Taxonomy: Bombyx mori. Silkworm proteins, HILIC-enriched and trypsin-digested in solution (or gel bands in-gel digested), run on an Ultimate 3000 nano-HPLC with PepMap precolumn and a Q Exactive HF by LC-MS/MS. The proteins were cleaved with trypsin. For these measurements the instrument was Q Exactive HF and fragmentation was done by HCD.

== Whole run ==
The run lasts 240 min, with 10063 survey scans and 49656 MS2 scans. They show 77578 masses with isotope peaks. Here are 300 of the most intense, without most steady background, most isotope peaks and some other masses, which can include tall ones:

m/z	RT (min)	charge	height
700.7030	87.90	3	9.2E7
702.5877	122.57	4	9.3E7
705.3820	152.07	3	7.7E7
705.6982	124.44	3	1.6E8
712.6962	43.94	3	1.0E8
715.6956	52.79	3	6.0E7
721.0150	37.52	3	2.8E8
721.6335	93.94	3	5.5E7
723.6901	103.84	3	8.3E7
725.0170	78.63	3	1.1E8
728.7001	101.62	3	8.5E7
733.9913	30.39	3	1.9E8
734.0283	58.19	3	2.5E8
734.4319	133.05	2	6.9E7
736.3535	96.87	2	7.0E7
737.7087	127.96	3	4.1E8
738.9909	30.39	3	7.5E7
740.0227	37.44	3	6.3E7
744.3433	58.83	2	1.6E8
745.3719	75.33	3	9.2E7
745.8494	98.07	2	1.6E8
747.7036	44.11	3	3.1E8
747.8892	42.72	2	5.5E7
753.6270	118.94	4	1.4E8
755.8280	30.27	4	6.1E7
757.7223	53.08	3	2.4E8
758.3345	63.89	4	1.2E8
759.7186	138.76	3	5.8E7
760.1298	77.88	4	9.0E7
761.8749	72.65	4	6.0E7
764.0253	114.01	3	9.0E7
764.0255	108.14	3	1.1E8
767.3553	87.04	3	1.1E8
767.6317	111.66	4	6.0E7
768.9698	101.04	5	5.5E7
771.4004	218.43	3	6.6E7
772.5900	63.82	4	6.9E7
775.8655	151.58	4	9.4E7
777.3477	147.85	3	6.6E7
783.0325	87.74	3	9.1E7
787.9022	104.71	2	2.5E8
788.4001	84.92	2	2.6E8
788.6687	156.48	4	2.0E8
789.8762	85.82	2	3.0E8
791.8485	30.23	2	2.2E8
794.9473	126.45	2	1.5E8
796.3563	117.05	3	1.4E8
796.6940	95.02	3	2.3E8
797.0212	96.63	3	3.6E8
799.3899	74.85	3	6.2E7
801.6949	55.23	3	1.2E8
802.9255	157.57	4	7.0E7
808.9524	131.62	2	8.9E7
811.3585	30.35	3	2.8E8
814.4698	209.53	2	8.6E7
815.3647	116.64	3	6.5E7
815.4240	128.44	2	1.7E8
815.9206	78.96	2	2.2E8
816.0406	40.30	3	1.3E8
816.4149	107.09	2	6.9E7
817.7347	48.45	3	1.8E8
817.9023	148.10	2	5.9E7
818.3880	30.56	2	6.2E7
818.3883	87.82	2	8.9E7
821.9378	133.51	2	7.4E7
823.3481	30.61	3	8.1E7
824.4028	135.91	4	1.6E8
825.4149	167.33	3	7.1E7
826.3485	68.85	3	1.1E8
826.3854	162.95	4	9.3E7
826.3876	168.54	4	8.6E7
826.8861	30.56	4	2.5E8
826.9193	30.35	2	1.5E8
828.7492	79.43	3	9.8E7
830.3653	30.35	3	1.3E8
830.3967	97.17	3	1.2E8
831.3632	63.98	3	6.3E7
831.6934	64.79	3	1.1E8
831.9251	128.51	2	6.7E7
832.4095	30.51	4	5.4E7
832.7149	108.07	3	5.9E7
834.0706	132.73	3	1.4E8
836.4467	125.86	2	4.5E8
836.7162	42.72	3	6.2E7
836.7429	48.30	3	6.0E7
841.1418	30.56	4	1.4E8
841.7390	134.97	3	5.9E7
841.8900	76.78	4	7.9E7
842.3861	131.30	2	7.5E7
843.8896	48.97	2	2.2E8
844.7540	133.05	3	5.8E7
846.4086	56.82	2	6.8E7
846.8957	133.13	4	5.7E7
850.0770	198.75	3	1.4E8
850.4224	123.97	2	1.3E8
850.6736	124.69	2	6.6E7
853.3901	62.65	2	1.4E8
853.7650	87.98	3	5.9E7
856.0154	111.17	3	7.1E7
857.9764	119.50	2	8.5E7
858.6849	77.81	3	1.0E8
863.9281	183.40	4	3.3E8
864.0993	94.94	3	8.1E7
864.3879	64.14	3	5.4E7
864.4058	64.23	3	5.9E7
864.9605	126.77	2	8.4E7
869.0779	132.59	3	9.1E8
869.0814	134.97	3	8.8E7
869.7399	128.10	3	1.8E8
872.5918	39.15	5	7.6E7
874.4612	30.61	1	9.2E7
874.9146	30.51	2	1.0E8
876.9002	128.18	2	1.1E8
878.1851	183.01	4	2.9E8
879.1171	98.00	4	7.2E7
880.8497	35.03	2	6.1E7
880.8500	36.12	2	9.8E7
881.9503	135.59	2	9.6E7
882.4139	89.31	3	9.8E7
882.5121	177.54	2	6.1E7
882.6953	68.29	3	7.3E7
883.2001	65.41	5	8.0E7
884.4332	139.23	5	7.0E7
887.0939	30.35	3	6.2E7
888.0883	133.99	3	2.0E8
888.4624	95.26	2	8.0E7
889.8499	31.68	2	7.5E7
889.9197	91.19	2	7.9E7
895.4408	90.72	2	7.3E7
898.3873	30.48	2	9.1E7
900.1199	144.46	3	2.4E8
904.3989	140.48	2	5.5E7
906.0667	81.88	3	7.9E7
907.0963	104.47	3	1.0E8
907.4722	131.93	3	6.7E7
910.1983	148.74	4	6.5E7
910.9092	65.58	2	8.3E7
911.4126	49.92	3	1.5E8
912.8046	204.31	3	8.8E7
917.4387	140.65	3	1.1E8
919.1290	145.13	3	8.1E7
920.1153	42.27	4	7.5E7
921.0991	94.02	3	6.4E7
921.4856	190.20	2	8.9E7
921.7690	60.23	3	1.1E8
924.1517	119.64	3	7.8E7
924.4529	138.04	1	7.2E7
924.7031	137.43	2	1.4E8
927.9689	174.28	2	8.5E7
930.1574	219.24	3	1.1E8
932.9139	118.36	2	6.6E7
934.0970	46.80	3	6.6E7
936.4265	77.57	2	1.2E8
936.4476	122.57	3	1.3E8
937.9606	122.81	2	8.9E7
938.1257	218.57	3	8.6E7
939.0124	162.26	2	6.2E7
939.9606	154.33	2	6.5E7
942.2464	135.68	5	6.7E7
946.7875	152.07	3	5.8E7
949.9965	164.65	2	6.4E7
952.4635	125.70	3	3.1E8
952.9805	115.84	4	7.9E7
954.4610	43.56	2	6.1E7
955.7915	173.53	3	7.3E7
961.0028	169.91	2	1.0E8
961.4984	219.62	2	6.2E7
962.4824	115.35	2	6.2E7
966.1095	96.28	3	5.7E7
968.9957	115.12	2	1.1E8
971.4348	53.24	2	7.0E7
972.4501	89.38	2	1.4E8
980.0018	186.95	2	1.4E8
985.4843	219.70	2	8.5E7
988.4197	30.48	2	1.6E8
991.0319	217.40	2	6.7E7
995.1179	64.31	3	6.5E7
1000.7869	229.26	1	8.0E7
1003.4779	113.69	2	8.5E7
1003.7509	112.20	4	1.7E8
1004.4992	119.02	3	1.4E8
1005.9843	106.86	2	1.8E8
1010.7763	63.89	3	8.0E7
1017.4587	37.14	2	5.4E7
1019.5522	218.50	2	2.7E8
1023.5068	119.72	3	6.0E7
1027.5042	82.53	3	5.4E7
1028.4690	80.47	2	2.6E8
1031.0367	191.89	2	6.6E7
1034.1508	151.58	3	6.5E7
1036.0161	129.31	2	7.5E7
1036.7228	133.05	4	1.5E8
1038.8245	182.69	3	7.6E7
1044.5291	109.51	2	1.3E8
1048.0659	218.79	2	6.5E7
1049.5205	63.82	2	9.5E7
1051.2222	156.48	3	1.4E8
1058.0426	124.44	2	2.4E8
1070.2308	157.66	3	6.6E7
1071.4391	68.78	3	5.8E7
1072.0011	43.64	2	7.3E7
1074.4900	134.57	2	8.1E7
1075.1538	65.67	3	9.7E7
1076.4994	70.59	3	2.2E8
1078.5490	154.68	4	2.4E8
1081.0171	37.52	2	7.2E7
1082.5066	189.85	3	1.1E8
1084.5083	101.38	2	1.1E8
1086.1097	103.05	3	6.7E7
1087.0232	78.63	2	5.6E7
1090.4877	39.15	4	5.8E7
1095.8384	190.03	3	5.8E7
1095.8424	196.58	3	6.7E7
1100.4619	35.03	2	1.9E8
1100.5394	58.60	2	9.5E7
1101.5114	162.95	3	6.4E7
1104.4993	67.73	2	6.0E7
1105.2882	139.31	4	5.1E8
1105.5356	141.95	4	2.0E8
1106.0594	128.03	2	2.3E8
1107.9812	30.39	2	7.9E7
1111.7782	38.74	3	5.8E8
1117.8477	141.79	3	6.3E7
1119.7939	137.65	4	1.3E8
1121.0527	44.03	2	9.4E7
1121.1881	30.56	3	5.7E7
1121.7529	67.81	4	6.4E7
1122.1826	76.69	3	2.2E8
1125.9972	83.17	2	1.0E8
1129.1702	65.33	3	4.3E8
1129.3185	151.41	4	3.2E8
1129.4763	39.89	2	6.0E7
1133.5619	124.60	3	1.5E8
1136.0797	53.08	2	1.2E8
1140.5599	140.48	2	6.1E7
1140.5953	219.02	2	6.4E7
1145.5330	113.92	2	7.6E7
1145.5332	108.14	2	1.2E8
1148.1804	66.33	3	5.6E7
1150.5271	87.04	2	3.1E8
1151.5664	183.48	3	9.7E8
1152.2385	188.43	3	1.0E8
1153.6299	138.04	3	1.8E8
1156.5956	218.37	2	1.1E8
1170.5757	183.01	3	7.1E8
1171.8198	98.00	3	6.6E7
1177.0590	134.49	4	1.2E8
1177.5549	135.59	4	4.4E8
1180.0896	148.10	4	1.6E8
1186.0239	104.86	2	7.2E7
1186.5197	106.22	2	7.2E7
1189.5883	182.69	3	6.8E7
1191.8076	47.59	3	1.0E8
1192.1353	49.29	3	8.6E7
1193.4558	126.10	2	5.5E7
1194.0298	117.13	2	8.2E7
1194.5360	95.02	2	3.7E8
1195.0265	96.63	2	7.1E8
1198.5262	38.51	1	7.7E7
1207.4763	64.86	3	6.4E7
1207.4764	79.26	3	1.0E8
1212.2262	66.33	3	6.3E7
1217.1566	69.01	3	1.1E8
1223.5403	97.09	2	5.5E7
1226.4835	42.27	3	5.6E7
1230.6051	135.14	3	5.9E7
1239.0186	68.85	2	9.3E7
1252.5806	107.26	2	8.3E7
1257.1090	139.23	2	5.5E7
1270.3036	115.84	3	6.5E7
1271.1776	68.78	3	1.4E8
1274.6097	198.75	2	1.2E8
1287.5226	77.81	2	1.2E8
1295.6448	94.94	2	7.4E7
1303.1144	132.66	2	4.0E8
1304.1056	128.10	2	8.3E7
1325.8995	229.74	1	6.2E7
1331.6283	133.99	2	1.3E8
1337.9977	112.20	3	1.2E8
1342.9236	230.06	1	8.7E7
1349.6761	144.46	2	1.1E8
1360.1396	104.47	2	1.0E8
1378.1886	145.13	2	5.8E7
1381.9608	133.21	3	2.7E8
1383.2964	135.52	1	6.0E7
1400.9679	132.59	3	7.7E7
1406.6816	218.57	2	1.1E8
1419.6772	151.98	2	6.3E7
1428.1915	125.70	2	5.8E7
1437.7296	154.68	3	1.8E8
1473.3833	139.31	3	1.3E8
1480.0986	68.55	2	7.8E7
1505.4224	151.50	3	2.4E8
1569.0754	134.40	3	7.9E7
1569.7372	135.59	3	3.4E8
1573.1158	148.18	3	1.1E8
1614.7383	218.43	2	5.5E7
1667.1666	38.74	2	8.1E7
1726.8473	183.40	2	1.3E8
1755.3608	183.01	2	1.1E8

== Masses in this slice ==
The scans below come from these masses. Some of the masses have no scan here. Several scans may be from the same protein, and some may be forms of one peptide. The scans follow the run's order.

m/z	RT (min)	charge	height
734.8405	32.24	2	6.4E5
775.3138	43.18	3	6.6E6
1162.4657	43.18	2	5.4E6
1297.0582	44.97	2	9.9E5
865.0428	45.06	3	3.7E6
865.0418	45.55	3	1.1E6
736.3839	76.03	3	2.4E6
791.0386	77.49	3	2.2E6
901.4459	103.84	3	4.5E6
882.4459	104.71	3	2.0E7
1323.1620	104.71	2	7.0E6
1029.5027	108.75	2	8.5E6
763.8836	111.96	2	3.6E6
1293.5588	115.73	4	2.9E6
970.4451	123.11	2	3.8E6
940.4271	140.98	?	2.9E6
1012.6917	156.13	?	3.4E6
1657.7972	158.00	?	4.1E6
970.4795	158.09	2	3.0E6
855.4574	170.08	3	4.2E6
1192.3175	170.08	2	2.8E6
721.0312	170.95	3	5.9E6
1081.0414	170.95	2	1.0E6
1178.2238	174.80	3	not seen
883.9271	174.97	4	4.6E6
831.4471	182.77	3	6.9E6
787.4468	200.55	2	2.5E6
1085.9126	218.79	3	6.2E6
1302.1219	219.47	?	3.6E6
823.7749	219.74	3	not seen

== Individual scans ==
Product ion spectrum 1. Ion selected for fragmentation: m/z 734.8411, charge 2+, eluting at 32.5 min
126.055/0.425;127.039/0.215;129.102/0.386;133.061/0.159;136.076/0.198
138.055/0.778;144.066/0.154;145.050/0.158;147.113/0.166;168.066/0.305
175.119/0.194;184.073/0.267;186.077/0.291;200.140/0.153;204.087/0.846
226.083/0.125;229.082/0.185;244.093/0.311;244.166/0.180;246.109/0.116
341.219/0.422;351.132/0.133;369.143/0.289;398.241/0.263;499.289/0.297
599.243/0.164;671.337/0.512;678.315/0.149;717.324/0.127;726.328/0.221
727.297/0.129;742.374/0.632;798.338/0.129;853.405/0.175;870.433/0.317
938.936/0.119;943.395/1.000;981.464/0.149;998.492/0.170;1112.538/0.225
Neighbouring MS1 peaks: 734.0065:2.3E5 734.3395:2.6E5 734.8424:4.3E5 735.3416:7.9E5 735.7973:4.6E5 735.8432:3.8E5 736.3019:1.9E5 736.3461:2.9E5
Candidates, best first:
* [Acetyl]-ADQNQQAGDTGPPK [very strong, 99%]
From: Krueppel homolog 2 (A0A8R2AL93)
Identified fragments:
742.37	y8
671.34	y7
341.22	y3
129.10	y1-18
870.43	y9
244.09	internal-AGD
499.29	y5
398.24	y4
1112.54	y11
726.33	parent-17^2+
229.08	b2
244.17	y2
853.41	y9-17
998.49	y10
147.11	y1
599.24	b5
981.46	y10-17
678.32	y13^2+
727.30	b6
798.34	b7

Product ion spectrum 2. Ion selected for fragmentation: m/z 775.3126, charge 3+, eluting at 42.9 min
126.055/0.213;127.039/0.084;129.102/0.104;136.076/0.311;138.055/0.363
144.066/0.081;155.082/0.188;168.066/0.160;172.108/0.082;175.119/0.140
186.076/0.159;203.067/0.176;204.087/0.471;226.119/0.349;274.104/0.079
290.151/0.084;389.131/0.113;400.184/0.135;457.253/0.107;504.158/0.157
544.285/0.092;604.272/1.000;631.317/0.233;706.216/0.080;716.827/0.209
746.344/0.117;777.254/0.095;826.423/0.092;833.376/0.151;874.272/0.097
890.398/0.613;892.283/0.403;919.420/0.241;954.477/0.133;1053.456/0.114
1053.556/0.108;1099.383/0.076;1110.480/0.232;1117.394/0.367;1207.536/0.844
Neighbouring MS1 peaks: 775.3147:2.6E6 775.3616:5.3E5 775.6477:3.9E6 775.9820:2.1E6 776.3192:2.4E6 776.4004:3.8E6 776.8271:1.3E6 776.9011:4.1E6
Candidates, best first:
* SDADDSDADPQPGYGSDSSGPQR [very strong, 99%]
From: Talin-1 (A0A8R2M506)
Identified fragments:
604.27	y12^2+
1207.54	y12
890.40	y9
892.28	b9
1117.39	b11
226.12	internal-PQ
136.08	immonium Y
631.32	y6
1110.48	y11
716.83	y14^2+
155.08	internal-PG
203.07	b2
504.16	b5
833.38	y8
175.12	y1
746.34	y7
1053.46	y10
389.13	b4
457.25	y4
874.27	b9-18
777.25	b8
544.29	y5
706.22	b7
274.10	b3
1099.38	b11-18

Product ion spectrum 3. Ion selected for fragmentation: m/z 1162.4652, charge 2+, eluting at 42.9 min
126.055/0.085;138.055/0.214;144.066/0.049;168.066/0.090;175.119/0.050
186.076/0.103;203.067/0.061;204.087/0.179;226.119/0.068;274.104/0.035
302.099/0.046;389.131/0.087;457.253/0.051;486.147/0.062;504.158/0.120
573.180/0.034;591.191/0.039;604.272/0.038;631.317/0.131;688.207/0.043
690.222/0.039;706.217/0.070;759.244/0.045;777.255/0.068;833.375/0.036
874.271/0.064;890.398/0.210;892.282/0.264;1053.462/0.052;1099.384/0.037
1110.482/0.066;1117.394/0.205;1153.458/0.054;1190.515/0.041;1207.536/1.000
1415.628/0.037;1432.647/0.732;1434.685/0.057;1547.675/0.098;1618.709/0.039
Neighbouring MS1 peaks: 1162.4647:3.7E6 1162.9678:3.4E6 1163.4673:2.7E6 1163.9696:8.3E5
Same neutral mass as scan 2, at another charge and at about the same time. The peaks in common include that scan's y4, y6, y8, y9, y10, y11, y12 and y12^2+.
Candidates, best first:
* SDADDSDADPQPGYGSDSSGPQR [very strong, 99%]
From: Talin-1 (A0A8R2M506)
Identified fragments:
1207.54	y12
1432.65	y14
892.28	b9
890.40	y9
1117.39	b11
631.32	y6
504.16	b5
1547.68	y15
389.13	b4
706.22	b7
777.26	b8
226.12	internal-PQ
1110.48	y11
874.27	b9-18
486.15	b5-18
203.07	b2
1153.46	parent-18^2+
1053.46	y10
457.25	y4
175.12	y1
302.10	internal-DAD
759.24	b8-18
688.21	b7-18
1190.52	y12-17
1618.71	y16
591.19	b6
604.27	y12^2+
1099.38	b11-18
1415.63	y14-17
833.38	y8
274.10	b3
573.18	b6-18

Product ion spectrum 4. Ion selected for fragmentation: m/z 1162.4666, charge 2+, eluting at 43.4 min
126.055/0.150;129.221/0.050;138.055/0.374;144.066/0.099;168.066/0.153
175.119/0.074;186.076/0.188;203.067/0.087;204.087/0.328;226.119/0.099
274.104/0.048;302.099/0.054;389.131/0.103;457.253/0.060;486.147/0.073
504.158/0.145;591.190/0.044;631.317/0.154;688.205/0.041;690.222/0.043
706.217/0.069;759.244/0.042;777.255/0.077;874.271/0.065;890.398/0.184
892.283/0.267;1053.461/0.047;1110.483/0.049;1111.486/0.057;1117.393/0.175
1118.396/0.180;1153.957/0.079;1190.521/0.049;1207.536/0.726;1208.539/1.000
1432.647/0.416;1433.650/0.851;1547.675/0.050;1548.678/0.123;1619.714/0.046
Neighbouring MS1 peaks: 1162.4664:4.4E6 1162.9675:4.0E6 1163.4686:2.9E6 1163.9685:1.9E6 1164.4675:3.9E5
The same neutral mass as scan 2, at another charge and at about the same time. Recurring here: that scan's b11, y1, y4, y6, y9, y10, y11 and y12.
Candidates, best first:
* SDADDSDADPQPGYGSDSSGPQR [very strong, 99%]
From: Talin-1 (A0A8R2M506)
Identified fragments:
1208.54	y12 isotope
1207.54	y12
1432.65	y14
892.28	b9
890.40	y9
1118.40	b11 isotope
1117.39	b11
631.32	y6
504.16	b5
389.13	b4
226.12	internal-PQ
203.07	b2
1153.96	parent-17^2+
777.26	b8
175.12	y1
486.15	b5-18
706.22	b7
874.27	b9-18
457.25	y4
1111.49	y11 isotope
302.10	internal-DAD
1547.68	y15
1110.48	y11
274.10	b3
1053.46	y10
591.19	b6
759.24	b8-18
688.21	b7-18

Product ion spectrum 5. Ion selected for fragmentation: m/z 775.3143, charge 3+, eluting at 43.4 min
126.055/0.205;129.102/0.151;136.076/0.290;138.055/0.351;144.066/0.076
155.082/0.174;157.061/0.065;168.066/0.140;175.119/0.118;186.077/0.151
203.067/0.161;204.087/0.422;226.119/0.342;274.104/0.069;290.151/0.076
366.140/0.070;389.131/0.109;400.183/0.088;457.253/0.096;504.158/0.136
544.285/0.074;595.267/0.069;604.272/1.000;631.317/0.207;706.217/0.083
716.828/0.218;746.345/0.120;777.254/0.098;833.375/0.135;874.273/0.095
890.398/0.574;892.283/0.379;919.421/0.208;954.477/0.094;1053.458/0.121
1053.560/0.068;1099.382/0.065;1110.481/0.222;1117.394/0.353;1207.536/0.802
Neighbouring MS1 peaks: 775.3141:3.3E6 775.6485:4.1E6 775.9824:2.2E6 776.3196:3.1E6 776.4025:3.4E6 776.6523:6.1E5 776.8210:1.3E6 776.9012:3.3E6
Same neutral mass as scan 4, at another charge and at about the same time. The peaks in common include that scan's b11, y1, y4, y6, y9, y10, y11 and y12.
Candidates, best first:
* SDADDSDADPQPGYGSDSSGPQR [very strong, 99%]
From: Talin-1 (A0A8R2M506)
Identified fragments:
604.27	y12^2+
1207.54	y12
890.40	y9
892.28	b9
1117.39	b11
226.12	internal-PQ
136.08	immonium Y
1110.48	y11
716.83	y14^2+
631.32	y6
155.08	internal-PG
203.07	b2
504.16	b5
833.38	y8
1053.46	y10
746.35	y7
175.12	y1
389.13	b4
777.25	b8
457.25	y4
874.27	b9-18
706.22	b7
544.29	y5
274.10	b3
595.27	y12-18^2+
1099.38	b11-18

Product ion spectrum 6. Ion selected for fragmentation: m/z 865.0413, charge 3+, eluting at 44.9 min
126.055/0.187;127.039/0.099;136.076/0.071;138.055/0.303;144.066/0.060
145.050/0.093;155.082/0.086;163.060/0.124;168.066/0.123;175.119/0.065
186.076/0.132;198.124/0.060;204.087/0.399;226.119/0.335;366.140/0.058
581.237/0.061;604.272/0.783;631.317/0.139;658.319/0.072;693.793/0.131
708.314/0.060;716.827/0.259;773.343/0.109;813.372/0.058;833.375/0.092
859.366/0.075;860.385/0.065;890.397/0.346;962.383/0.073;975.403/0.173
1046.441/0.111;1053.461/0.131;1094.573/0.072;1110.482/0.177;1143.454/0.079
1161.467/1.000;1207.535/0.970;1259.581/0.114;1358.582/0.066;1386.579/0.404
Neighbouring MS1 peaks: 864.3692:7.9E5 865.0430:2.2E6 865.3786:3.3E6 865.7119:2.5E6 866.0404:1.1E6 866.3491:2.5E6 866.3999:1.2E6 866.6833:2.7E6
Compared with scan 5, this peptide measures about 269.18 Da heavier. The peaks in common include scan 5's y6, y8, y9, y10, y11, y12, y12^2+ and y14^2+. Moved by the same mass: that scan's b4 to 658.32 (b6 here), b5 to 773.34 (b7 here), b7 to 975.40 (b9 here), b8 to 1046.44 (b10 here), b9 to 1161.47 (b11 here).
Candidates, best first:
* LRSDADDSDADPQPGYGSDSSGPQR [very strong, 99%]
From: Talin-1 (A0A8R2M506)
Identified fragments:
1161.47	b11
1207.54	y12
604.27	y12^2+
1386.58	b13
890.40	y9
226.12	internal-PQ
716.83	y14^2+
1110.48	y11
975.40	b9
631.32	y6
693.79	b13^2+
1053.46	y10
1046.44	b10
773.34	b7
833.38	y8
155.08	internal-PG
1143.45	b11-18
859.37	parent-17^3+
658.32	b6
136.08	immonium Y
1358.58	a13
175.12	y1
581.24	b11^2+
198.12	internal-PQ-28
708.31	y14-17^2+

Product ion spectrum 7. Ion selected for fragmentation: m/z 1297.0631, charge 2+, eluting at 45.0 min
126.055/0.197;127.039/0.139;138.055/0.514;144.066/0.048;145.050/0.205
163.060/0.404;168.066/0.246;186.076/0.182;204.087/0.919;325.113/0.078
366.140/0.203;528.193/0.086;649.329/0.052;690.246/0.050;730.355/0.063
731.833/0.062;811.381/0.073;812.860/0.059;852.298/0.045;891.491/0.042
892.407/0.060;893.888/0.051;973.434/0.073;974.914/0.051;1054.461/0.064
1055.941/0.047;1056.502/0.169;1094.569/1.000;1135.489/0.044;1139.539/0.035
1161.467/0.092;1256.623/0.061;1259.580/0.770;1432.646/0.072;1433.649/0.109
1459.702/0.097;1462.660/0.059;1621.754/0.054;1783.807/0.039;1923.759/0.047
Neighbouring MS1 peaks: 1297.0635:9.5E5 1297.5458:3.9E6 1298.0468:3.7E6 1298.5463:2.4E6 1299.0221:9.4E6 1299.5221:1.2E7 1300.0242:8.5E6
Candidates, best first:
* LRSDADDSDADPQPGYGSDSSGPQR [weak, 60%]
From: Talin-1 (A0A8R2M506), if the peptide is right
Identified fragments:
1433.65	y14 isotope
1161.47	b11
1432.65	y14

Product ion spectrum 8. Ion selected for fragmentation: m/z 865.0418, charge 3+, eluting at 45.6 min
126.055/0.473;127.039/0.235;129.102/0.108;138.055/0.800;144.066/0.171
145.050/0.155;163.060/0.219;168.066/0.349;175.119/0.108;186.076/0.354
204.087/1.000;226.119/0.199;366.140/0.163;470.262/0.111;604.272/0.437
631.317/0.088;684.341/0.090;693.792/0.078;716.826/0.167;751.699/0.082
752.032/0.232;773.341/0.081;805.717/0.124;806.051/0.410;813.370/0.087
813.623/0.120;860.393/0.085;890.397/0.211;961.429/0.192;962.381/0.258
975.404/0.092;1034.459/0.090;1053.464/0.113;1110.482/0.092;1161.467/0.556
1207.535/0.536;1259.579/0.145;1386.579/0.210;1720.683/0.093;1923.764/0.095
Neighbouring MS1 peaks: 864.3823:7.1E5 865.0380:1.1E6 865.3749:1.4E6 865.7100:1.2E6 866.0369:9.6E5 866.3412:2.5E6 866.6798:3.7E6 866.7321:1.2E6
Same precursor as scan 6. Recurring here: scan 6's y1, y6, y9, y10, y11, y12, y12^2+ and y14^2+.
Candidates, best first:
* LRSDADDSDADPQPGYGSDSSGPQR [strong, 90%]
From: Talin-1 (A0A8R2M506)
Identified fragments:
1161.47	b11
1207.54	y12
604.27	y12^2+
890.40	y9
1386.58	b13
716.83	y14^2+
1053.46	y10
175.12	y1
975.40	b9
1110.48	y11
631.32	y6
773.34	b7
693.79	b13^2+

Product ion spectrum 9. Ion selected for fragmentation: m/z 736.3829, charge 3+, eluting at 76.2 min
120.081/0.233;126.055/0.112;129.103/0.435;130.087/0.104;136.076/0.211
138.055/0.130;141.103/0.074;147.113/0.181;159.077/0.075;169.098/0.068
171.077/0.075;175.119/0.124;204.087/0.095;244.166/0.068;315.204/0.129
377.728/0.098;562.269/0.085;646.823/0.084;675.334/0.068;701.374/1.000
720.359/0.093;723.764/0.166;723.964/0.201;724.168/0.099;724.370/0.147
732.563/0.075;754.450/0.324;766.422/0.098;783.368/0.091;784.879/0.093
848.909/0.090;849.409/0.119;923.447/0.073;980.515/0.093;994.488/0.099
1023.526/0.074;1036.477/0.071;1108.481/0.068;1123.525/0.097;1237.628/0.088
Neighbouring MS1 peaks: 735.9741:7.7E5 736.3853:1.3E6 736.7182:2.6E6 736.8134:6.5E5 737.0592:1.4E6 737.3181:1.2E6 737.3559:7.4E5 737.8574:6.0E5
Candidates, best first:
* VIEHLDSEAEASTAPAATVPAK [strong, 90%]
From: Talin-1 (A0A8R2M506)
Identified fragments:
129.10	y1-18
754.45	y8
147.11	y1
315.20	y3
130.09	y1-17
994.49	b9
377.73	y8^2+
1123.53	b10
562.27	b10^2+
923.45	b8

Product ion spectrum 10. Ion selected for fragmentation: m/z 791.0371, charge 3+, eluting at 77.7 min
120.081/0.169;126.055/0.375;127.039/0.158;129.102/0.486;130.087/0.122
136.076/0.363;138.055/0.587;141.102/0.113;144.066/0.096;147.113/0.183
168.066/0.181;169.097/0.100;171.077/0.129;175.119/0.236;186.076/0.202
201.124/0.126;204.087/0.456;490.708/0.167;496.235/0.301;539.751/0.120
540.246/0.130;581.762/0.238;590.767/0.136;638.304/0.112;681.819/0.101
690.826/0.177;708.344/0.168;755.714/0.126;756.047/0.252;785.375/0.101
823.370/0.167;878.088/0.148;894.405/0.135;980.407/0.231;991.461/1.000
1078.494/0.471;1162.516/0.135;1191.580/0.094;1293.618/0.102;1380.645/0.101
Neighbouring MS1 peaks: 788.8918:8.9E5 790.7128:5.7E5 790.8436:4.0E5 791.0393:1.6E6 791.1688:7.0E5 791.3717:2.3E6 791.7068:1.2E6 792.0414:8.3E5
Candidates, best first:
* APSQHSADADVTLSPADANYQGR [strong, 90%]
From: Nuclear pore complex protein Nup154 (A0A8R2LXZ4)
Identified fragments:
991.46	y9
1078.49	y10
136.08	immonium Y
496.24	y9^2+
581.76	b12-18^2+
175.12	y1
980.41	b10
690.83	b14^2+
708.34	y6
490.71	b10^2+
823.37	y7
590.77	b12^2+
1162.52	b12-18
894.41	y8
540.25	b11^2+
201.12	internal-VT
539.75	y10^2+
141.10	a2
638.30	b13-18^2+
1293.62	b13
1380.65	b14
681.82	b14-18^2+
169.10	b2
1191.58	y11

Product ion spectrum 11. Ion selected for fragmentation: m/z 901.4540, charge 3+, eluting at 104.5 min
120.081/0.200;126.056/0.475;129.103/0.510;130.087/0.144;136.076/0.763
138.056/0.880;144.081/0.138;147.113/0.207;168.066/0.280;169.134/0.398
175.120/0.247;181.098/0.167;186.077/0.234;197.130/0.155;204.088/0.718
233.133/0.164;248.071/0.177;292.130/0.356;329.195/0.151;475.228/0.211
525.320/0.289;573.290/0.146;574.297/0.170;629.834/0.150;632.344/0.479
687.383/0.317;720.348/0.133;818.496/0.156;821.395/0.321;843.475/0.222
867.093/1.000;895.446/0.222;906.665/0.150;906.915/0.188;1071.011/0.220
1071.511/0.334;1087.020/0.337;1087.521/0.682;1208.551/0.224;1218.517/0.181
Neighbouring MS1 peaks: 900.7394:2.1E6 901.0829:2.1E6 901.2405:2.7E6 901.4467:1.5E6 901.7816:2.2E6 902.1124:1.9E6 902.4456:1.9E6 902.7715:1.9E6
Candidates, best first:
* [Carbamidomethyl]-VTNKPHPQGEIIIGGDC[Carbamidomethyl]VAEGYYK [very weak, 15%]
* VTNKPH[Carbamidomethyl]PQGEIIIGGDC[Carbamidomethyl]VAEGYYK [very weak, 10%]
Same sequence; the site is what is uncertain.
From: long-chain-fatty-acid--CoA ligase (A0A8R2DK44), if the peptide is right
Identified fragments under the best match:
136.08	immonium Y
129.10	a1
895.45	parent-18^3+
147.11	y1
1218.52	y11
629.83	b11^2+
573.29	b10^2+
130.09	y1-17

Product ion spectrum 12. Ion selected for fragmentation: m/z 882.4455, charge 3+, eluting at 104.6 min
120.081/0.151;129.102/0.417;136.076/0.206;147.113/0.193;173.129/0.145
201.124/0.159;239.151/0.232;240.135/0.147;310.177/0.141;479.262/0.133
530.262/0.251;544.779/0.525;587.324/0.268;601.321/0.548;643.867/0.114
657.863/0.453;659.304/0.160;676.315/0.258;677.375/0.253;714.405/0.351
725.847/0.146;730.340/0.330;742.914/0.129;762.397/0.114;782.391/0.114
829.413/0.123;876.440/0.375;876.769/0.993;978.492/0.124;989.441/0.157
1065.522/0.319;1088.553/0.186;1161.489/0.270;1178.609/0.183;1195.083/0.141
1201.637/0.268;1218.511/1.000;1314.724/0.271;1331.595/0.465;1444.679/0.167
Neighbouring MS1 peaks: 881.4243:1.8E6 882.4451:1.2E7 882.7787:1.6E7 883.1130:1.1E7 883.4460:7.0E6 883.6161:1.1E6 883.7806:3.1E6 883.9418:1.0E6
Candidates, best first:
* VTNKPHPQGEIIIGGDC[Carbamidomethyl]VAEGYYK [very strong, 99%]
From: long-chain-fatty-acid--CoA ligase (A0A8R2DK44)
Identified fragments:
1218.51	y11
876.77	parent-17^3+
601.32	b11^2+
544.78	b10^2+
1331.60	y12
657.86	b12^2+
129.10	y1-18
876.44	parent-18^3+
714.41	b13^2+
730.34	y6
1314.72	b12
1161.49	y10
1201.64	b11
677.38	b6
530.26	y4
136.08	immonium Y
147.11	y1
1088.55	b10
1444.68	y13
659.30	y5
201.12	b2
989.44	y8
173.13	a2
310.18	y2
742.91	b14^2+
829.41	y7

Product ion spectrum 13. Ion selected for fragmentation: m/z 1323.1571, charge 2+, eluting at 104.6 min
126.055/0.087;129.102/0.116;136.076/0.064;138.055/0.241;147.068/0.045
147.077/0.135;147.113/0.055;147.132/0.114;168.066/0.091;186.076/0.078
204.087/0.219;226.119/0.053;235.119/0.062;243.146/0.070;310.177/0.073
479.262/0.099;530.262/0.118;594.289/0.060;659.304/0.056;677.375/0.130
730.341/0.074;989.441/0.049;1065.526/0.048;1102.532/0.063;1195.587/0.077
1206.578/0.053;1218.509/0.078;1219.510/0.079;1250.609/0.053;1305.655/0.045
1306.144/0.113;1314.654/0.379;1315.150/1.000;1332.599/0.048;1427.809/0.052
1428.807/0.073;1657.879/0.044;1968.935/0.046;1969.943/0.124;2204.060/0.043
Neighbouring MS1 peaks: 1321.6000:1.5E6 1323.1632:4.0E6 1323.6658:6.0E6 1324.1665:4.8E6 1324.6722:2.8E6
Same neutral mass as scan 12, at another charge and at about the same time. Shared peaks include scan 12's b6, y1, y2, y4, y5, y6, y8 and y11.
Candidates, best first:
* VTNKPHPQGEIIIGGDC[Carbamidomethyl]VAEGYYK [strong, 90%]
From: long-chain-fatty-acid--CoA ligase (A0A8R2DK44)
Identified fragments:
1315.15	parent-17^2+ isotope
1314.65	parent-17^2+
677.38	b6
530.26	y4
129.10	y1-18
1219.51	y11 isotope
1218.51	y11
730.34	y6
1428.81	b13 isotope
310.18	y2
136.08	immonium Y
659.30	y5
147.11	y1
1427.81	b13
989.44	y8
1968.94	y18

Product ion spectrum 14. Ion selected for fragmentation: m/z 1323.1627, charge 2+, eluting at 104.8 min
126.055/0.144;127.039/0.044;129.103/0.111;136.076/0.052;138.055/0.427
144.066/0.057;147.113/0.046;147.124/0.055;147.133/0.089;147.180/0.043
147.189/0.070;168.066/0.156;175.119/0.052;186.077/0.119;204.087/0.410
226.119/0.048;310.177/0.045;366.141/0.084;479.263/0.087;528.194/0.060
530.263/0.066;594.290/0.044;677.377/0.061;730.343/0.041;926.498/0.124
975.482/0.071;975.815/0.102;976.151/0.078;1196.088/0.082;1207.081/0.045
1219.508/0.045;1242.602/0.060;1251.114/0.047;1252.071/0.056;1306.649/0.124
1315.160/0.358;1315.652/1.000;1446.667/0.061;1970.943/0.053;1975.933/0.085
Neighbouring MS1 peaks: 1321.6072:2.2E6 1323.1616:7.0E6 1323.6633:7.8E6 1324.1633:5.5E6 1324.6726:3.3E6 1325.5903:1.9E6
The same neutral mass as scan 12, at another charge and at about the same time. The peaks in common include scan 12's b6, y1, y2, y4 and y6.
Candidates, best first:
* VTNKPHPQGEIIIGGDC[Carbamidomethyl]VAEGYYK [weak, 60%]
* QKHAAGEHTHGVDVISGEVVDNFAK [very weak, 15%]
More than one sequence is compatible with the scan.
From: long-chain-fatty-acid--CoA ligase (A0A8R2DK44), if the peptide is right
Identified fragments under the best match:
129.10	y1-18
530.26	y4
677.38	b6
136.08	immonium Y
147.11	y1
310.18	y2
730.34	y6

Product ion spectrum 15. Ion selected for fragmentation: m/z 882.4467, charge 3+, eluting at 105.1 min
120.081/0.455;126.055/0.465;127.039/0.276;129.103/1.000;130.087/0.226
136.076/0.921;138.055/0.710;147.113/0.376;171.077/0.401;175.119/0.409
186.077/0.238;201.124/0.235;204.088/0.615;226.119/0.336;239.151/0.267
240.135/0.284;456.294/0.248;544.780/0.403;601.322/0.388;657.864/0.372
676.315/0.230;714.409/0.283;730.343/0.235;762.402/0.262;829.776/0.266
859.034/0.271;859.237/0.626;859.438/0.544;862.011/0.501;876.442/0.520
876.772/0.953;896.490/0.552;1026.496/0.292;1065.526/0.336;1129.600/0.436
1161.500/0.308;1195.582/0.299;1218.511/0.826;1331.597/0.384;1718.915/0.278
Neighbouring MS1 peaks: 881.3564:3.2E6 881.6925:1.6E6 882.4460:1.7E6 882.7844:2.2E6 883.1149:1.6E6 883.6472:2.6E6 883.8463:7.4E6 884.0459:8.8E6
Same precursor as scan 12. Shared peaks include scan 12's b11^2+, b12^2+, b13^2+, y1, y6, y10, y11 and y12.
Candidates, best first:
* VTNKPHPQGEIIIGGDC[Carbamidomethyl]VAEGYYK [strong, 90%]
From: long-chain-fatty-acid--CoA ligase (A0A8R2DK44)
Identified fragments:
129.10	y1-18
876.77	parent-17^3+
136.08	immonium Y
1218.51	y11
876.44	parent-18^3+
544.78	b10^2+
601.32	b11^2+
1331.60	y12
147.11	y1
657.86	b12^2+
1161.50	y10
714.41	b13^2+
730.34	y6
201.12	b2
130.09	y1-17

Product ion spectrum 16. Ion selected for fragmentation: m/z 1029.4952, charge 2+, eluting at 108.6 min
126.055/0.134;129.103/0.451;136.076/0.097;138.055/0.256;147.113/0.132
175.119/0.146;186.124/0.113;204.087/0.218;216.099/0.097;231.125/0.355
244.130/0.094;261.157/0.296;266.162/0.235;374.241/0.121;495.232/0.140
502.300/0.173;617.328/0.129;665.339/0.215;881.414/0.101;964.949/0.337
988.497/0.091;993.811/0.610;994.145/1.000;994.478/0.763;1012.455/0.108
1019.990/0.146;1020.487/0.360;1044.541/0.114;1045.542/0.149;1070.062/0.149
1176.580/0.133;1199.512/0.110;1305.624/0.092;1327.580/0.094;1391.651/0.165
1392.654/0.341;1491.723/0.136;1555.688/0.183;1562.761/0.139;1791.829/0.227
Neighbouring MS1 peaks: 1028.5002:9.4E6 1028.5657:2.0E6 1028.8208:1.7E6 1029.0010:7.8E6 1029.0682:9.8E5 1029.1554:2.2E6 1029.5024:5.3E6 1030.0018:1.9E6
Candidates, best first: not identified

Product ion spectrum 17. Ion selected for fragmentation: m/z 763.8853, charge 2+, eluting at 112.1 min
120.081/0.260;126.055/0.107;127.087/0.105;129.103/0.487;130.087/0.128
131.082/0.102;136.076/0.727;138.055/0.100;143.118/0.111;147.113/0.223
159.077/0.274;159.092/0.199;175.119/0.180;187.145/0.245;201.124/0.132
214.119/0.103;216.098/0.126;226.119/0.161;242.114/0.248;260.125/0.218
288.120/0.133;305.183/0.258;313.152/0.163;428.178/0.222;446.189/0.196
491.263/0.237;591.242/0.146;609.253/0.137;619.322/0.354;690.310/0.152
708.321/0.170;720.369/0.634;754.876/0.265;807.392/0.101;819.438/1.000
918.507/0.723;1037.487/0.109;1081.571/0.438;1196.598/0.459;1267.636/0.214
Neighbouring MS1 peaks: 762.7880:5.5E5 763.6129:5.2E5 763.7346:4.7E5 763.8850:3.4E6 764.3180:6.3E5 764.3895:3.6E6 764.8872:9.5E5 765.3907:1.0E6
Candidates, best first:
* TGTADYVVTGAWSAK [very strong, 99%]
From: Phosphoserine aminotransferase (692964, Q2F5M8)
Identified fragments:
819.44	y8
136.08	immonium Y
918.51	y9
720.37	y7
129.10	y1-18
1196.60	y11
1081.57	y10
619.32	y6
159.08	b2
754.88	parent-18^2+
305.18	y3
242.11	b3-18
491.26	y4
147.11	y1
428.18	b5-18
260.13	b3
1267.64	y12
159.09	immonium W
446.19	b5
708.32	b7
313.15	b4-18
690.31	b7-18
591.24	b6-18
609.25	b6
288.12	internal-TAD
201.12	y2-17
130.09	y1-17
131.08	a2
807.39	b8

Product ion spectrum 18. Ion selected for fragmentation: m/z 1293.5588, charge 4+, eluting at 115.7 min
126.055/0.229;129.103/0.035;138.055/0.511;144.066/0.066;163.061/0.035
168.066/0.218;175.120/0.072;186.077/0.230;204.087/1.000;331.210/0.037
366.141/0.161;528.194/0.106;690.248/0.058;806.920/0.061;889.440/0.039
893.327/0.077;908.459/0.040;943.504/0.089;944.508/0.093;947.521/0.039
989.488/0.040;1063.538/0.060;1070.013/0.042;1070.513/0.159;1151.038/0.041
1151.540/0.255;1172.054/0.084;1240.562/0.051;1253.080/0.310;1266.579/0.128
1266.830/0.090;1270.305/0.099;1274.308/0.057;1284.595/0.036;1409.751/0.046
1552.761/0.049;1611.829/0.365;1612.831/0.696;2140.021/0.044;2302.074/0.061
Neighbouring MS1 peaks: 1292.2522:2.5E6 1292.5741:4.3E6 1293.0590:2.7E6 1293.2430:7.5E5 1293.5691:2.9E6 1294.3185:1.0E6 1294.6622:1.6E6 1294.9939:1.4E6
Candidates, best first: no reliable match

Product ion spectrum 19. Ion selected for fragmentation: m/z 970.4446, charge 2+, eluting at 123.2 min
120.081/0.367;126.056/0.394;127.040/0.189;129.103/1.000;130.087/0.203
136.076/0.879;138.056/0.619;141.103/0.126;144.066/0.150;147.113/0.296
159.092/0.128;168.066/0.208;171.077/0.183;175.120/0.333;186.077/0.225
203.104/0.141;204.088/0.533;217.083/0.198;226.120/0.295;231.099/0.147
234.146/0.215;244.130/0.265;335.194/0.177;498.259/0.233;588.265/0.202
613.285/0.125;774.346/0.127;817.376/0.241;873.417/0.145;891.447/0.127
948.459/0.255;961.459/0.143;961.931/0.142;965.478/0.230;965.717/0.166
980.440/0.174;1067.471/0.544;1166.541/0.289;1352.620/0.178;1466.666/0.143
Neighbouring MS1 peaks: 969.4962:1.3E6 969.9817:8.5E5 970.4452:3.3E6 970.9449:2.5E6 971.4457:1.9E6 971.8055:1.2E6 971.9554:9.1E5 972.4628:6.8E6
Candidates, best first:
* TEDKNWVSYGFDYTSK [very strong, 99%]
From: NADH dehydrogenase [ubiquinone] 1 beta subcomplex subunit 11, mitochondrial (101739775, A0A8R2AL56)
Identified fragments:
129.10	y1-18
136.08	immonium Y
1067.47	y9
120.08	immonium F
147.11	y1
1166.54	y10
244.13	internal-DK
817.38	y7
498.26	y4
234.15	y2
130.09	y1-17
588.27	b5
1352.62	y11
335.19	y3
980.44	y8
231.10	b2
873.42	b7
1466.67	y12
961.93	parent-17^2+
203.10	a2
159.09	immonium W
774.35	b6
613.29	y5

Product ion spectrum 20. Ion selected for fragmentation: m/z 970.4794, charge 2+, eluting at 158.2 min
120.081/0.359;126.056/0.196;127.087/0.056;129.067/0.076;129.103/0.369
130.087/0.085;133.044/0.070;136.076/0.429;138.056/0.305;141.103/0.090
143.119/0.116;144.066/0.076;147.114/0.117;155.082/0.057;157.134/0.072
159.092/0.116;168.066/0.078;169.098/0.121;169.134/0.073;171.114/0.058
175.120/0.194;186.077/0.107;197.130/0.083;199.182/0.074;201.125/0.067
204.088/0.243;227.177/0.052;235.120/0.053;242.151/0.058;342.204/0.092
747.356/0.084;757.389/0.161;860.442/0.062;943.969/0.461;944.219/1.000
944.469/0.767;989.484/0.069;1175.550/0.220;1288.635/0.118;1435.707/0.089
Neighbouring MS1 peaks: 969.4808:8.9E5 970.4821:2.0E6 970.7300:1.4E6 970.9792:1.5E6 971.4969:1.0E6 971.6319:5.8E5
Candidates, best first:
* LLDYFLGEEIGTHYNR [very strong, 99%]
From: Metal transporter CNNM4 (A0A8R1WHP0)
Identified fragments:
136.08	immonium Y
120.08	immonium F
1175.55	y10
175.12	y1
1288.64	y11
342.20	b3
1435.71	y12
747.36	y6
199.18	a2
989.48	y8
860.44	y7
227.18	b2

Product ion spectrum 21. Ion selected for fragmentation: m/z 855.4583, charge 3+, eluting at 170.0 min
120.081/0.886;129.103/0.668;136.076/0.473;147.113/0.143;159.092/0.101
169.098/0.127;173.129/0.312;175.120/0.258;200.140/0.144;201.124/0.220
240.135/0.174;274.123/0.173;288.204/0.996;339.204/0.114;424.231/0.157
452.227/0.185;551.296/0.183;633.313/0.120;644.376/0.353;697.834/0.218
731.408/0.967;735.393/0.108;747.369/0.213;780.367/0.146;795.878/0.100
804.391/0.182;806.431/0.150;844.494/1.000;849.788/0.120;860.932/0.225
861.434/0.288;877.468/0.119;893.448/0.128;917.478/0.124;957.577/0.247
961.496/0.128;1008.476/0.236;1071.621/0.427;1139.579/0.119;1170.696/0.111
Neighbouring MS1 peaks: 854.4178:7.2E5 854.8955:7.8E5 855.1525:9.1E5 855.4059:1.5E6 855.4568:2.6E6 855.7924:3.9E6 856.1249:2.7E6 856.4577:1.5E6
Candidates, best first:
* VTNHVNDLDKEEVNIISGALDLR [very strong, 99%]
From: Metal transporter CNNM4 (A0A8R1WHP0)
Identified fragments:
844.49	y8
288.20	y2
731.41	y7
1071.62	y10
644.38	y6
173.13	a2
861.43	b15^2+ isotope
175.12	y1
957.58	y9
1008.48	b9
860.93	b15^2+
201.12	b2
697.83	b12^2+
747.37	b13^2+
452.23	b4
551.30	b5
804.39	b14^2+
424.23	a4
780.37	b7
893.45	b8
917.48	b16^2+
633.31	b11^2+
1170.70	y11
795.88	b14-17^2+

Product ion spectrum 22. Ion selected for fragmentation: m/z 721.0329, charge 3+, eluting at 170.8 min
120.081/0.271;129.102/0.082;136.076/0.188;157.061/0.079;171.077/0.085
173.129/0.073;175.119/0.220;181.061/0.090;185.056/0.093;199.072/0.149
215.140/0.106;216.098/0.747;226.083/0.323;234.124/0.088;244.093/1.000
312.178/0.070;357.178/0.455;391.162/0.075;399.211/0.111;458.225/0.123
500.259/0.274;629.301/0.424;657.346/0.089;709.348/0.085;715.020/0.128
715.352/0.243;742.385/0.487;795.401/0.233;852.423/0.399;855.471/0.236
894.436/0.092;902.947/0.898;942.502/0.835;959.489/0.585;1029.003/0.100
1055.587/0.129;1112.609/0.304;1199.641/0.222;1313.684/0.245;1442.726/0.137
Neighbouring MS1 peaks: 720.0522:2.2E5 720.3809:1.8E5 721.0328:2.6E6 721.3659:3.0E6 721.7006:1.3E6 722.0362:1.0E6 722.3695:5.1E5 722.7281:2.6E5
Candidates, best first:
* NELTNFENSGISLLETSHR [very strong, 99%]
From: Phosphoserine aminotransferase (692964, Q2F5M8)
Identified fragments:
244.09	b2
902.95	y16^2+
942.50	y8
216.10	a2
959.49	y17^2+
742.39	y6
357.18	b3
629.30	y5
852.42	y15^2+
226.08	b2-18
1112.61	y10
500.26	y4
120.08	immonium F
1313.68	y12
715.35	parent-17^3+
855.47	y7
795.40	y14^2+
1199.64	y11
175.12	y1
1442.73	y13
1055.59	y9
715.02	parent-18^3+
458.23	b4
399.21	y3
215.14	internal-LT
894.44	y16-17^2+
657.35	y12^2+
391.16	internal-NFE
312.18	y2

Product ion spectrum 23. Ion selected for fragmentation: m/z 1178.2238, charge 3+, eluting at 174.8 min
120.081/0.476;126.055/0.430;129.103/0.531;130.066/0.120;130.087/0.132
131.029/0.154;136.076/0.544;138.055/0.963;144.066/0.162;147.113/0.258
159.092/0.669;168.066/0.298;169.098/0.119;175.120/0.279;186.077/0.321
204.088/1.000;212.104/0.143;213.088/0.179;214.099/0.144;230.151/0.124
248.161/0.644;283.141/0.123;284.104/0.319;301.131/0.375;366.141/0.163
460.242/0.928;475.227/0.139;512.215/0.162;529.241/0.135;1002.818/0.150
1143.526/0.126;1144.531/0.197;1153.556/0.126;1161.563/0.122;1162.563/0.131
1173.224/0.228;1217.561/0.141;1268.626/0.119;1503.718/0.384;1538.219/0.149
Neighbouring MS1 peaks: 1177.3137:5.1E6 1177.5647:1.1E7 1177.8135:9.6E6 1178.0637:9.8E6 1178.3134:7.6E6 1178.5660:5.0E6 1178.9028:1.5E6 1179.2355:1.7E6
Candidates, best first:
* WNLDPNASYVHIC[Carbamidomethyl]TNETIHGVEFDFIPDTK [weak, 60%]
From: Phosphoserine aminotransferase (692964, Q2F5M8), if the peptide is right
Identified fragments:
460.24	y4
159.09	immonium W
248.16	y2
136.08	immonium Y
129.10	y1-18
120.08	immonium F
301.13	b2
284.10	b2-17
147.11	y1
213.09	internal-DP
512.22	b4-17
212.10	internal-PN
529.24	b4
130.09	y1-17
230.15	y2-18
283.14	internal-PNA

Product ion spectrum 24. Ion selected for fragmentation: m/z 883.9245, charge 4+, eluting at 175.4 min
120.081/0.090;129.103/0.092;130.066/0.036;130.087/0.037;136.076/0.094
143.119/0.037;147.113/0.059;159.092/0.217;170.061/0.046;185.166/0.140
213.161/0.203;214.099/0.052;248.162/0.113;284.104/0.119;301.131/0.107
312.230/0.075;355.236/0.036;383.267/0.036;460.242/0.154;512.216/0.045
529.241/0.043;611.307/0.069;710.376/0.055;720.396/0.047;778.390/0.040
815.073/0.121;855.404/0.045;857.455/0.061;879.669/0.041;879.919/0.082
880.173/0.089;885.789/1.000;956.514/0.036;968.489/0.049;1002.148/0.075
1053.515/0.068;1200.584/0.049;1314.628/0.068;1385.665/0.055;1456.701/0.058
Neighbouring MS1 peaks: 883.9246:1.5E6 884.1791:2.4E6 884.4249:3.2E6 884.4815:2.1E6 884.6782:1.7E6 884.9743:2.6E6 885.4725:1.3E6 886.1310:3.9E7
Candidates, best first:
* WNLDPNASYVHIC[Carbamidomethyl]TNETIHGVEFDFIPDTK [weak, 60%]
From: Phosphoserine aminotransferase (692964, Q2F5M8), if the peptide is right
Identified fragments:
159.09	immonium W
460.24	y4
284.10	b2-17
248.16	y2
301.13	b2
136.08	immonium Y
129.10	y1-18
120.08	immonium F
880.17	parent-17^4+ 2nd isotope
879.92	parent-17^4+ isotope
1002.15	y26^3+
147.11	y1
720.40	y6
512.22	b4-17
529.24	b4
879.67	parent-17^4+
130.09	y1-17
Likely interfering peptide: VLVAANFDEVVFDTTK/2 at m/z 884.47, with b2 213.16, b3 312.23, b4 383.27, y5 611.31, y6 710.38, y9 1053.52, y10 1200.58, y11 1314.63, y12 1385.67, y13 1456.70

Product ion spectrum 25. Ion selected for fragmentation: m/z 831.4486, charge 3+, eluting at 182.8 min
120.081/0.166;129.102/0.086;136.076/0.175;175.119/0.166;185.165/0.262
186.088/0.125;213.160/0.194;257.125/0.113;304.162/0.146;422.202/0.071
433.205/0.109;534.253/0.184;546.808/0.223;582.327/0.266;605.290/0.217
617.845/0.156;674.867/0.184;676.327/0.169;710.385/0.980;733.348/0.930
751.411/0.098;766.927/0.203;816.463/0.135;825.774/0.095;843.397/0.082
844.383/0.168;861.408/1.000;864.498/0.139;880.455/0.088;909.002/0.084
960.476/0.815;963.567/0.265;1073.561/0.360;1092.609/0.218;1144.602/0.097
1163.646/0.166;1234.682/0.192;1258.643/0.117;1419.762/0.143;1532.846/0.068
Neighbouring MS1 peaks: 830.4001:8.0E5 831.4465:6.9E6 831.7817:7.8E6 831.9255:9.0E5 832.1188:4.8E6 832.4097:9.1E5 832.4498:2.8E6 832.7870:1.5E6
Candidates, best first:
* LVAAATHSLVEAANALVQGAATEER [very strong, 99%]
From: Talin-1 (A0A8R2M506)
Identified fragments:
861.41	y8
710.39	b15^2+
733.35	y7
960.48	y9
1073.56	y10
582.33	b12^2+
963.57	b10
185.17	a2
546.81	b11^2+
1092.61	b11
605.29	y5
766.93	b16^2+
213.16	b2
1234.68	b13
534.25	y4
674.87	b14^2+
676.33	y6
844.38	y8-17
175.12	y1
1163.65	b12
617.85	b13^2+
304.16	y2
1419.76	b15
864.50	b9
816.46	b17^2+
186.09	internal-AN
1258.64	y12
257.13	internal-AAN
433.21	y3
751.41	b8
1144.60	y11
825.77	parent-17^3+
909.00	b19^2+
843.40	y8-18
422.20	y8-18^2+
1532.85	b16

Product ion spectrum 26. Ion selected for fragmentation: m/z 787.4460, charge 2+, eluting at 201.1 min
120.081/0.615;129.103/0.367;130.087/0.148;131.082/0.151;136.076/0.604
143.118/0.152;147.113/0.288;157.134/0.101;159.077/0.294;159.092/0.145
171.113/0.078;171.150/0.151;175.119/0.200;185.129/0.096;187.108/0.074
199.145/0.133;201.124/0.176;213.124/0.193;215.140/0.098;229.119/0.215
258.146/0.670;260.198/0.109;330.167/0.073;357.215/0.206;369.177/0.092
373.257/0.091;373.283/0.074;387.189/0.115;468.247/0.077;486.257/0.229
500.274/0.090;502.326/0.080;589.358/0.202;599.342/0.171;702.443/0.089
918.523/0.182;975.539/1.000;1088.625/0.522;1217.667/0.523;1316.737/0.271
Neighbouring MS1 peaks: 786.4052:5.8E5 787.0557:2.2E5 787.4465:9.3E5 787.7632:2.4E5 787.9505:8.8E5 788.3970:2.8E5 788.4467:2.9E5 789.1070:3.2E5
Candidates, best first:
* SAVVELGESISELIK [very strong, 99%]
From: Talin-1 (A0A8R2M506)
Identified fragments:
975.54	y9
258.15	b3
1217.67	y11
1088.63	y10
129.10	y1-18
159.08	b2
147.11	y1
1316.74	y12
486.26	b5
229.12	internal-VE
357.22	b4
589.36	y5
918.52	y8
201.12	internal-SI
599.34	b6
143.12	internal-AV-28
131.08	a2
171.15	internal-VV-28
130.09	y1-17
199.15	internal-VV
387.19	internal-LGES
260.20	y2
702.44	y6
502.33	y4
171.11	internal-AV
468.25	b5-18
373.28	y3
330.17	internal-ESI

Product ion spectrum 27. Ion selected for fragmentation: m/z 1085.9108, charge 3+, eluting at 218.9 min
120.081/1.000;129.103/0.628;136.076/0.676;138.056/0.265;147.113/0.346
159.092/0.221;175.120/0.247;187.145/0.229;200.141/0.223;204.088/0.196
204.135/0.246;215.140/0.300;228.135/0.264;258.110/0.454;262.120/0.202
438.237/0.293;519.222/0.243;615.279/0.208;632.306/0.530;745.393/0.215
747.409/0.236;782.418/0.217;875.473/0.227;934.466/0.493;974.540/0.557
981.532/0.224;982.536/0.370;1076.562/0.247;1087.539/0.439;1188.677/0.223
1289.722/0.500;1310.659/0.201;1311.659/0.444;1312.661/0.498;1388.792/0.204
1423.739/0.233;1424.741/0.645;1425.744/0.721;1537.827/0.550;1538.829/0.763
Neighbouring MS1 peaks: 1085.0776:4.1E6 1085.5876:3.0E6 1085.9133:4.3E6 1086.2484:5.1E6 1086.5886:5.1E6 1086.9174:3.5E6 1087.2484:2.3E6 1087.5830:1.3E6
Candidates, best first:
* TLVGGAAGTQEQLADAAQNAVTTIVQLC[Carbamidomethyl]EVVK [strong, 90%]
From: Talin-1 (A0A8R2M506)
Identified fragments:
129.10	y1-18
974.54	y8
1289.72	y11
147.11	y1
215.14	b2
438.24	y7^2+
747.41	y6
187.15	a2
875.47	y7
1188.68	y10
1388.79	y12
Likely interfering peptide: AADFNIILDDVSLTELSFGK/2 at m/z 1084.57, with y2 204.14, b3 258.11, b5 519.22, b6 632.31, b7 745.39, y9 981.53, y12 1310.66, y13 1423.74

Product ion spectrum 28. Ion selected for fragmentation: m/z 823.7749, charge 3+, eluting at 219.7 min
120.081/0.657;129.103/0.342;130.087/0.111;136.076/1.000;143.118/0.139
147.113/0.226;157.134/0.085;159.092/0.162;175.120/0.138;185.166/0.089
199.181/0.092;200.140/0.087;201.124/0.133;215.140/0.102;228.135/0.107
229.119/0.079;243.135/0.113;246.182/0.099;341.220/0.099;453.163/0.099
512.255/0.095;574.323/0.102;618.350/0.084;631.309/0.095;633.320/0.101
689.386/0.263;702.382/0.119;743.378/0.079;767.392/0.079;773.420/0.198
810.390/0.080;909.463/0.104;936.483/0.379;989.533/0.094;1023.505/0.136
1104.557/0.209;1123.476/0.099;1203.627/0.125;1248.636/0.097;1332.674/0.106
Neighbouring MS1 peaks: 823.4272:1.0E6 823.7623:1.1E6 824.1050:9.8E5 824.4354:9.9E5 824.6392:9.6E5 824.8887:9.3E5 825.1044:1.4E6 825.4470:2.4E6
Candidates, best first:
* ALESTIEAISQEIEVLMSPSPPK [weak, 60%]
From: Talin-1 (A0A8R2M506), if the peptide is right
Identified fragments:
129.10	y1-18
147.11	y1
130.09	y1-17
341.22	y3
157.13	a2
743.38	y7

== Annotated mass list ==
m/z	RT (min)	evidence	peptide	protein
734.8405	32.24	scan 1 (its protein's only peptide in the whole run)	[Acetyl]-ADQNQQAGDTGPPK	Krueppel homolog 2 (A0A8R2AL93) (rests on one peptide)
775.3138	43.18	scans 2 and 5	SDADDSDADPQPGYGSDSSGPQR	Talin-1 (A0A8R2M506)
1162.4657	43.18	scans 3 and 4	SDADDSDADPQPGYGSDSSGPQR	Talin-1 (A0A8R2M506)
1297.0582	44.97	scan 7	LRSDADDSDADPQPGYGSDSSGPQR (uncertain)	Talin-1 (A0A8R2M506), if the peptide is right
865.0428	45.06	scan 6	LRSDADDSDADPQPGYGSDSSGPQR	Talin-1 (A0A8R2M506)
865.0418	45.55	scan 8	LRSDADDSDADPQPGYGSDSSGPQR	Talin-1 (A0A8R2M506)
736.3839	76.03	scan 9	VIEHLDSEAEASTAPAATVPAK	Talin-1 (A0A8R2M506)
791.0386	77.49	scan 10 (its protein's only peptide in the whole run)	APSQHSADADVTLSPADANYQGR	Nuclear pore complex protein Nup154 (A0A8R2LXZ4) (rests on one peptide)
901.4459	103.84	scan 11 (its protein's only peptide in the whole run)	[Carbamidomethyl]-VTNKPHPQGEIIIGGDC[Carbamidomethyl]VAEGYYK (only a guess)	long-chain-fatty-acid--CoA ligase (A0A8R2DK44), if the peptide is right (rests on one peptide)
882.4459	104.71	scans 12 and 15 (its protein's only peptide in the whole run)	VTNKPHPQGEIIIGGDC[Carbamidomethyl]VAEGYYK	long-chain-fatty-acid--CoA ligase (A0A8R2DK44) (rests on one peptide)
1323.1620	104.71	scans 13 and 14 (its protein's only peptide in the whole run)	VTNKPHPQGEIIIGGDC[Carbamidomethyl]VAEGYYK	long-chain-fatty-acid--CoA ligase (A0A8R2DK44) (rests on one peptide)
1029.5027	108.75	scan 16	no label	-
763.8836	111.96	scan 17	TGTADYVVTGAWSAK	Phosphoserine aminotransferase (Q2F5M8)
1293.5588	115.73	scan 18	no label	-
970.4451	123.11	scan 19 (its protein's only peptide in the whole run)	TEDKNWVSYGFDYTSK	NADH dehydrogenase [ubiquinone] 1 beta subcomplex subunit 11, mitochondrial (A0A8R2AL56) (rests on one peptide)
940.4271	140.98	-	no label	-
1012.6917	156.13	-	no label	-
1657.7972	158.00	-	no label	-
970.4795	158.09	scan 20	LLDYFLGEEIGTHYNR	Metal transporter CNNM4 (A0A8R1WHP0)
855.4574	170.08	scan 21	VTNHVNDLDKEEVNIISGALDLR	Metal transporter CNNM4 (A0A8R1WHP0)
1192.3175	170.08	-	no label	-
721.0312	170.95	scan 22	NELTNFENSGISLLETSHR	Phosphoserine aminotransferase (Q2F5M8)
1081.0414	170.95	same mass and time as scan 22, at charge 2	NELTNFENSGISLLETSHR	Phosphoserine aminotransferase (Q2F5M8)
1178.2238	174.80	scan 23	WNLDPNASYVHIC[Carbamidomethyl]TNETIHGVEFDFIPDTK (uncertain)	Phosphoserine aminotransferase (Q2F5M8), if the peptide is right
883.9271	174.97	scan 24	WNLDPNASYVHIC[Carbamidomethyl]TNETIHGVEFDFIPDTK (uncertain)	Phosphoserine aminotransferase (Q2F5M8), if the peptide is right
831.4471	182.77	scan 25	LVAAATHSLVEAANALVQGAATEER	Talin-1 (A0A8R2M506)
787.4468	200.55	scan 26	SAVVELGESISELIK	Talin-1 (A0A8R2M506)
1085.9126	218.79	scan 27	TLVGGAAGTQEQLADAAQNAVTTIVQLC[Carbamidomethyl]EVVK	Talin-1 (A0A8R2M506)
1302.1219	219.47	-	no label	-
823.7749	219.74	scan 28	ALESTIEAISQEIEVLMSPSPPK (uncertain)	Talin-1 (A0A8R2M506), if the peptide is right

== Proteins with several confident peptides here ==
- Scans 2, 3, 4, 5, 6, 8, 9, 25, 26 and 27: 6 peptides of Talin-1 (A0A8R2M506). These scans cover residues 1933-1947, 2047-2078, 2302-2323, 2986-3010 and 3117-3141 of its 3601 residues. Scans 7 and 28 may belong here too.
- Scans 17 and 22: 2 peptides of Phosphoserine aminotransferase (692964, Q2F5M8). These scans cover residues 24-42 and 91-105 of its 364 residues. Scans 23 and 24 may belong here too.
- Scans 20 and 21: 2 peptides of Metal transporter CNNM4 (A0A8R1WHP0). These scans cover residues 430-445 and 454-476 of its 888 residues.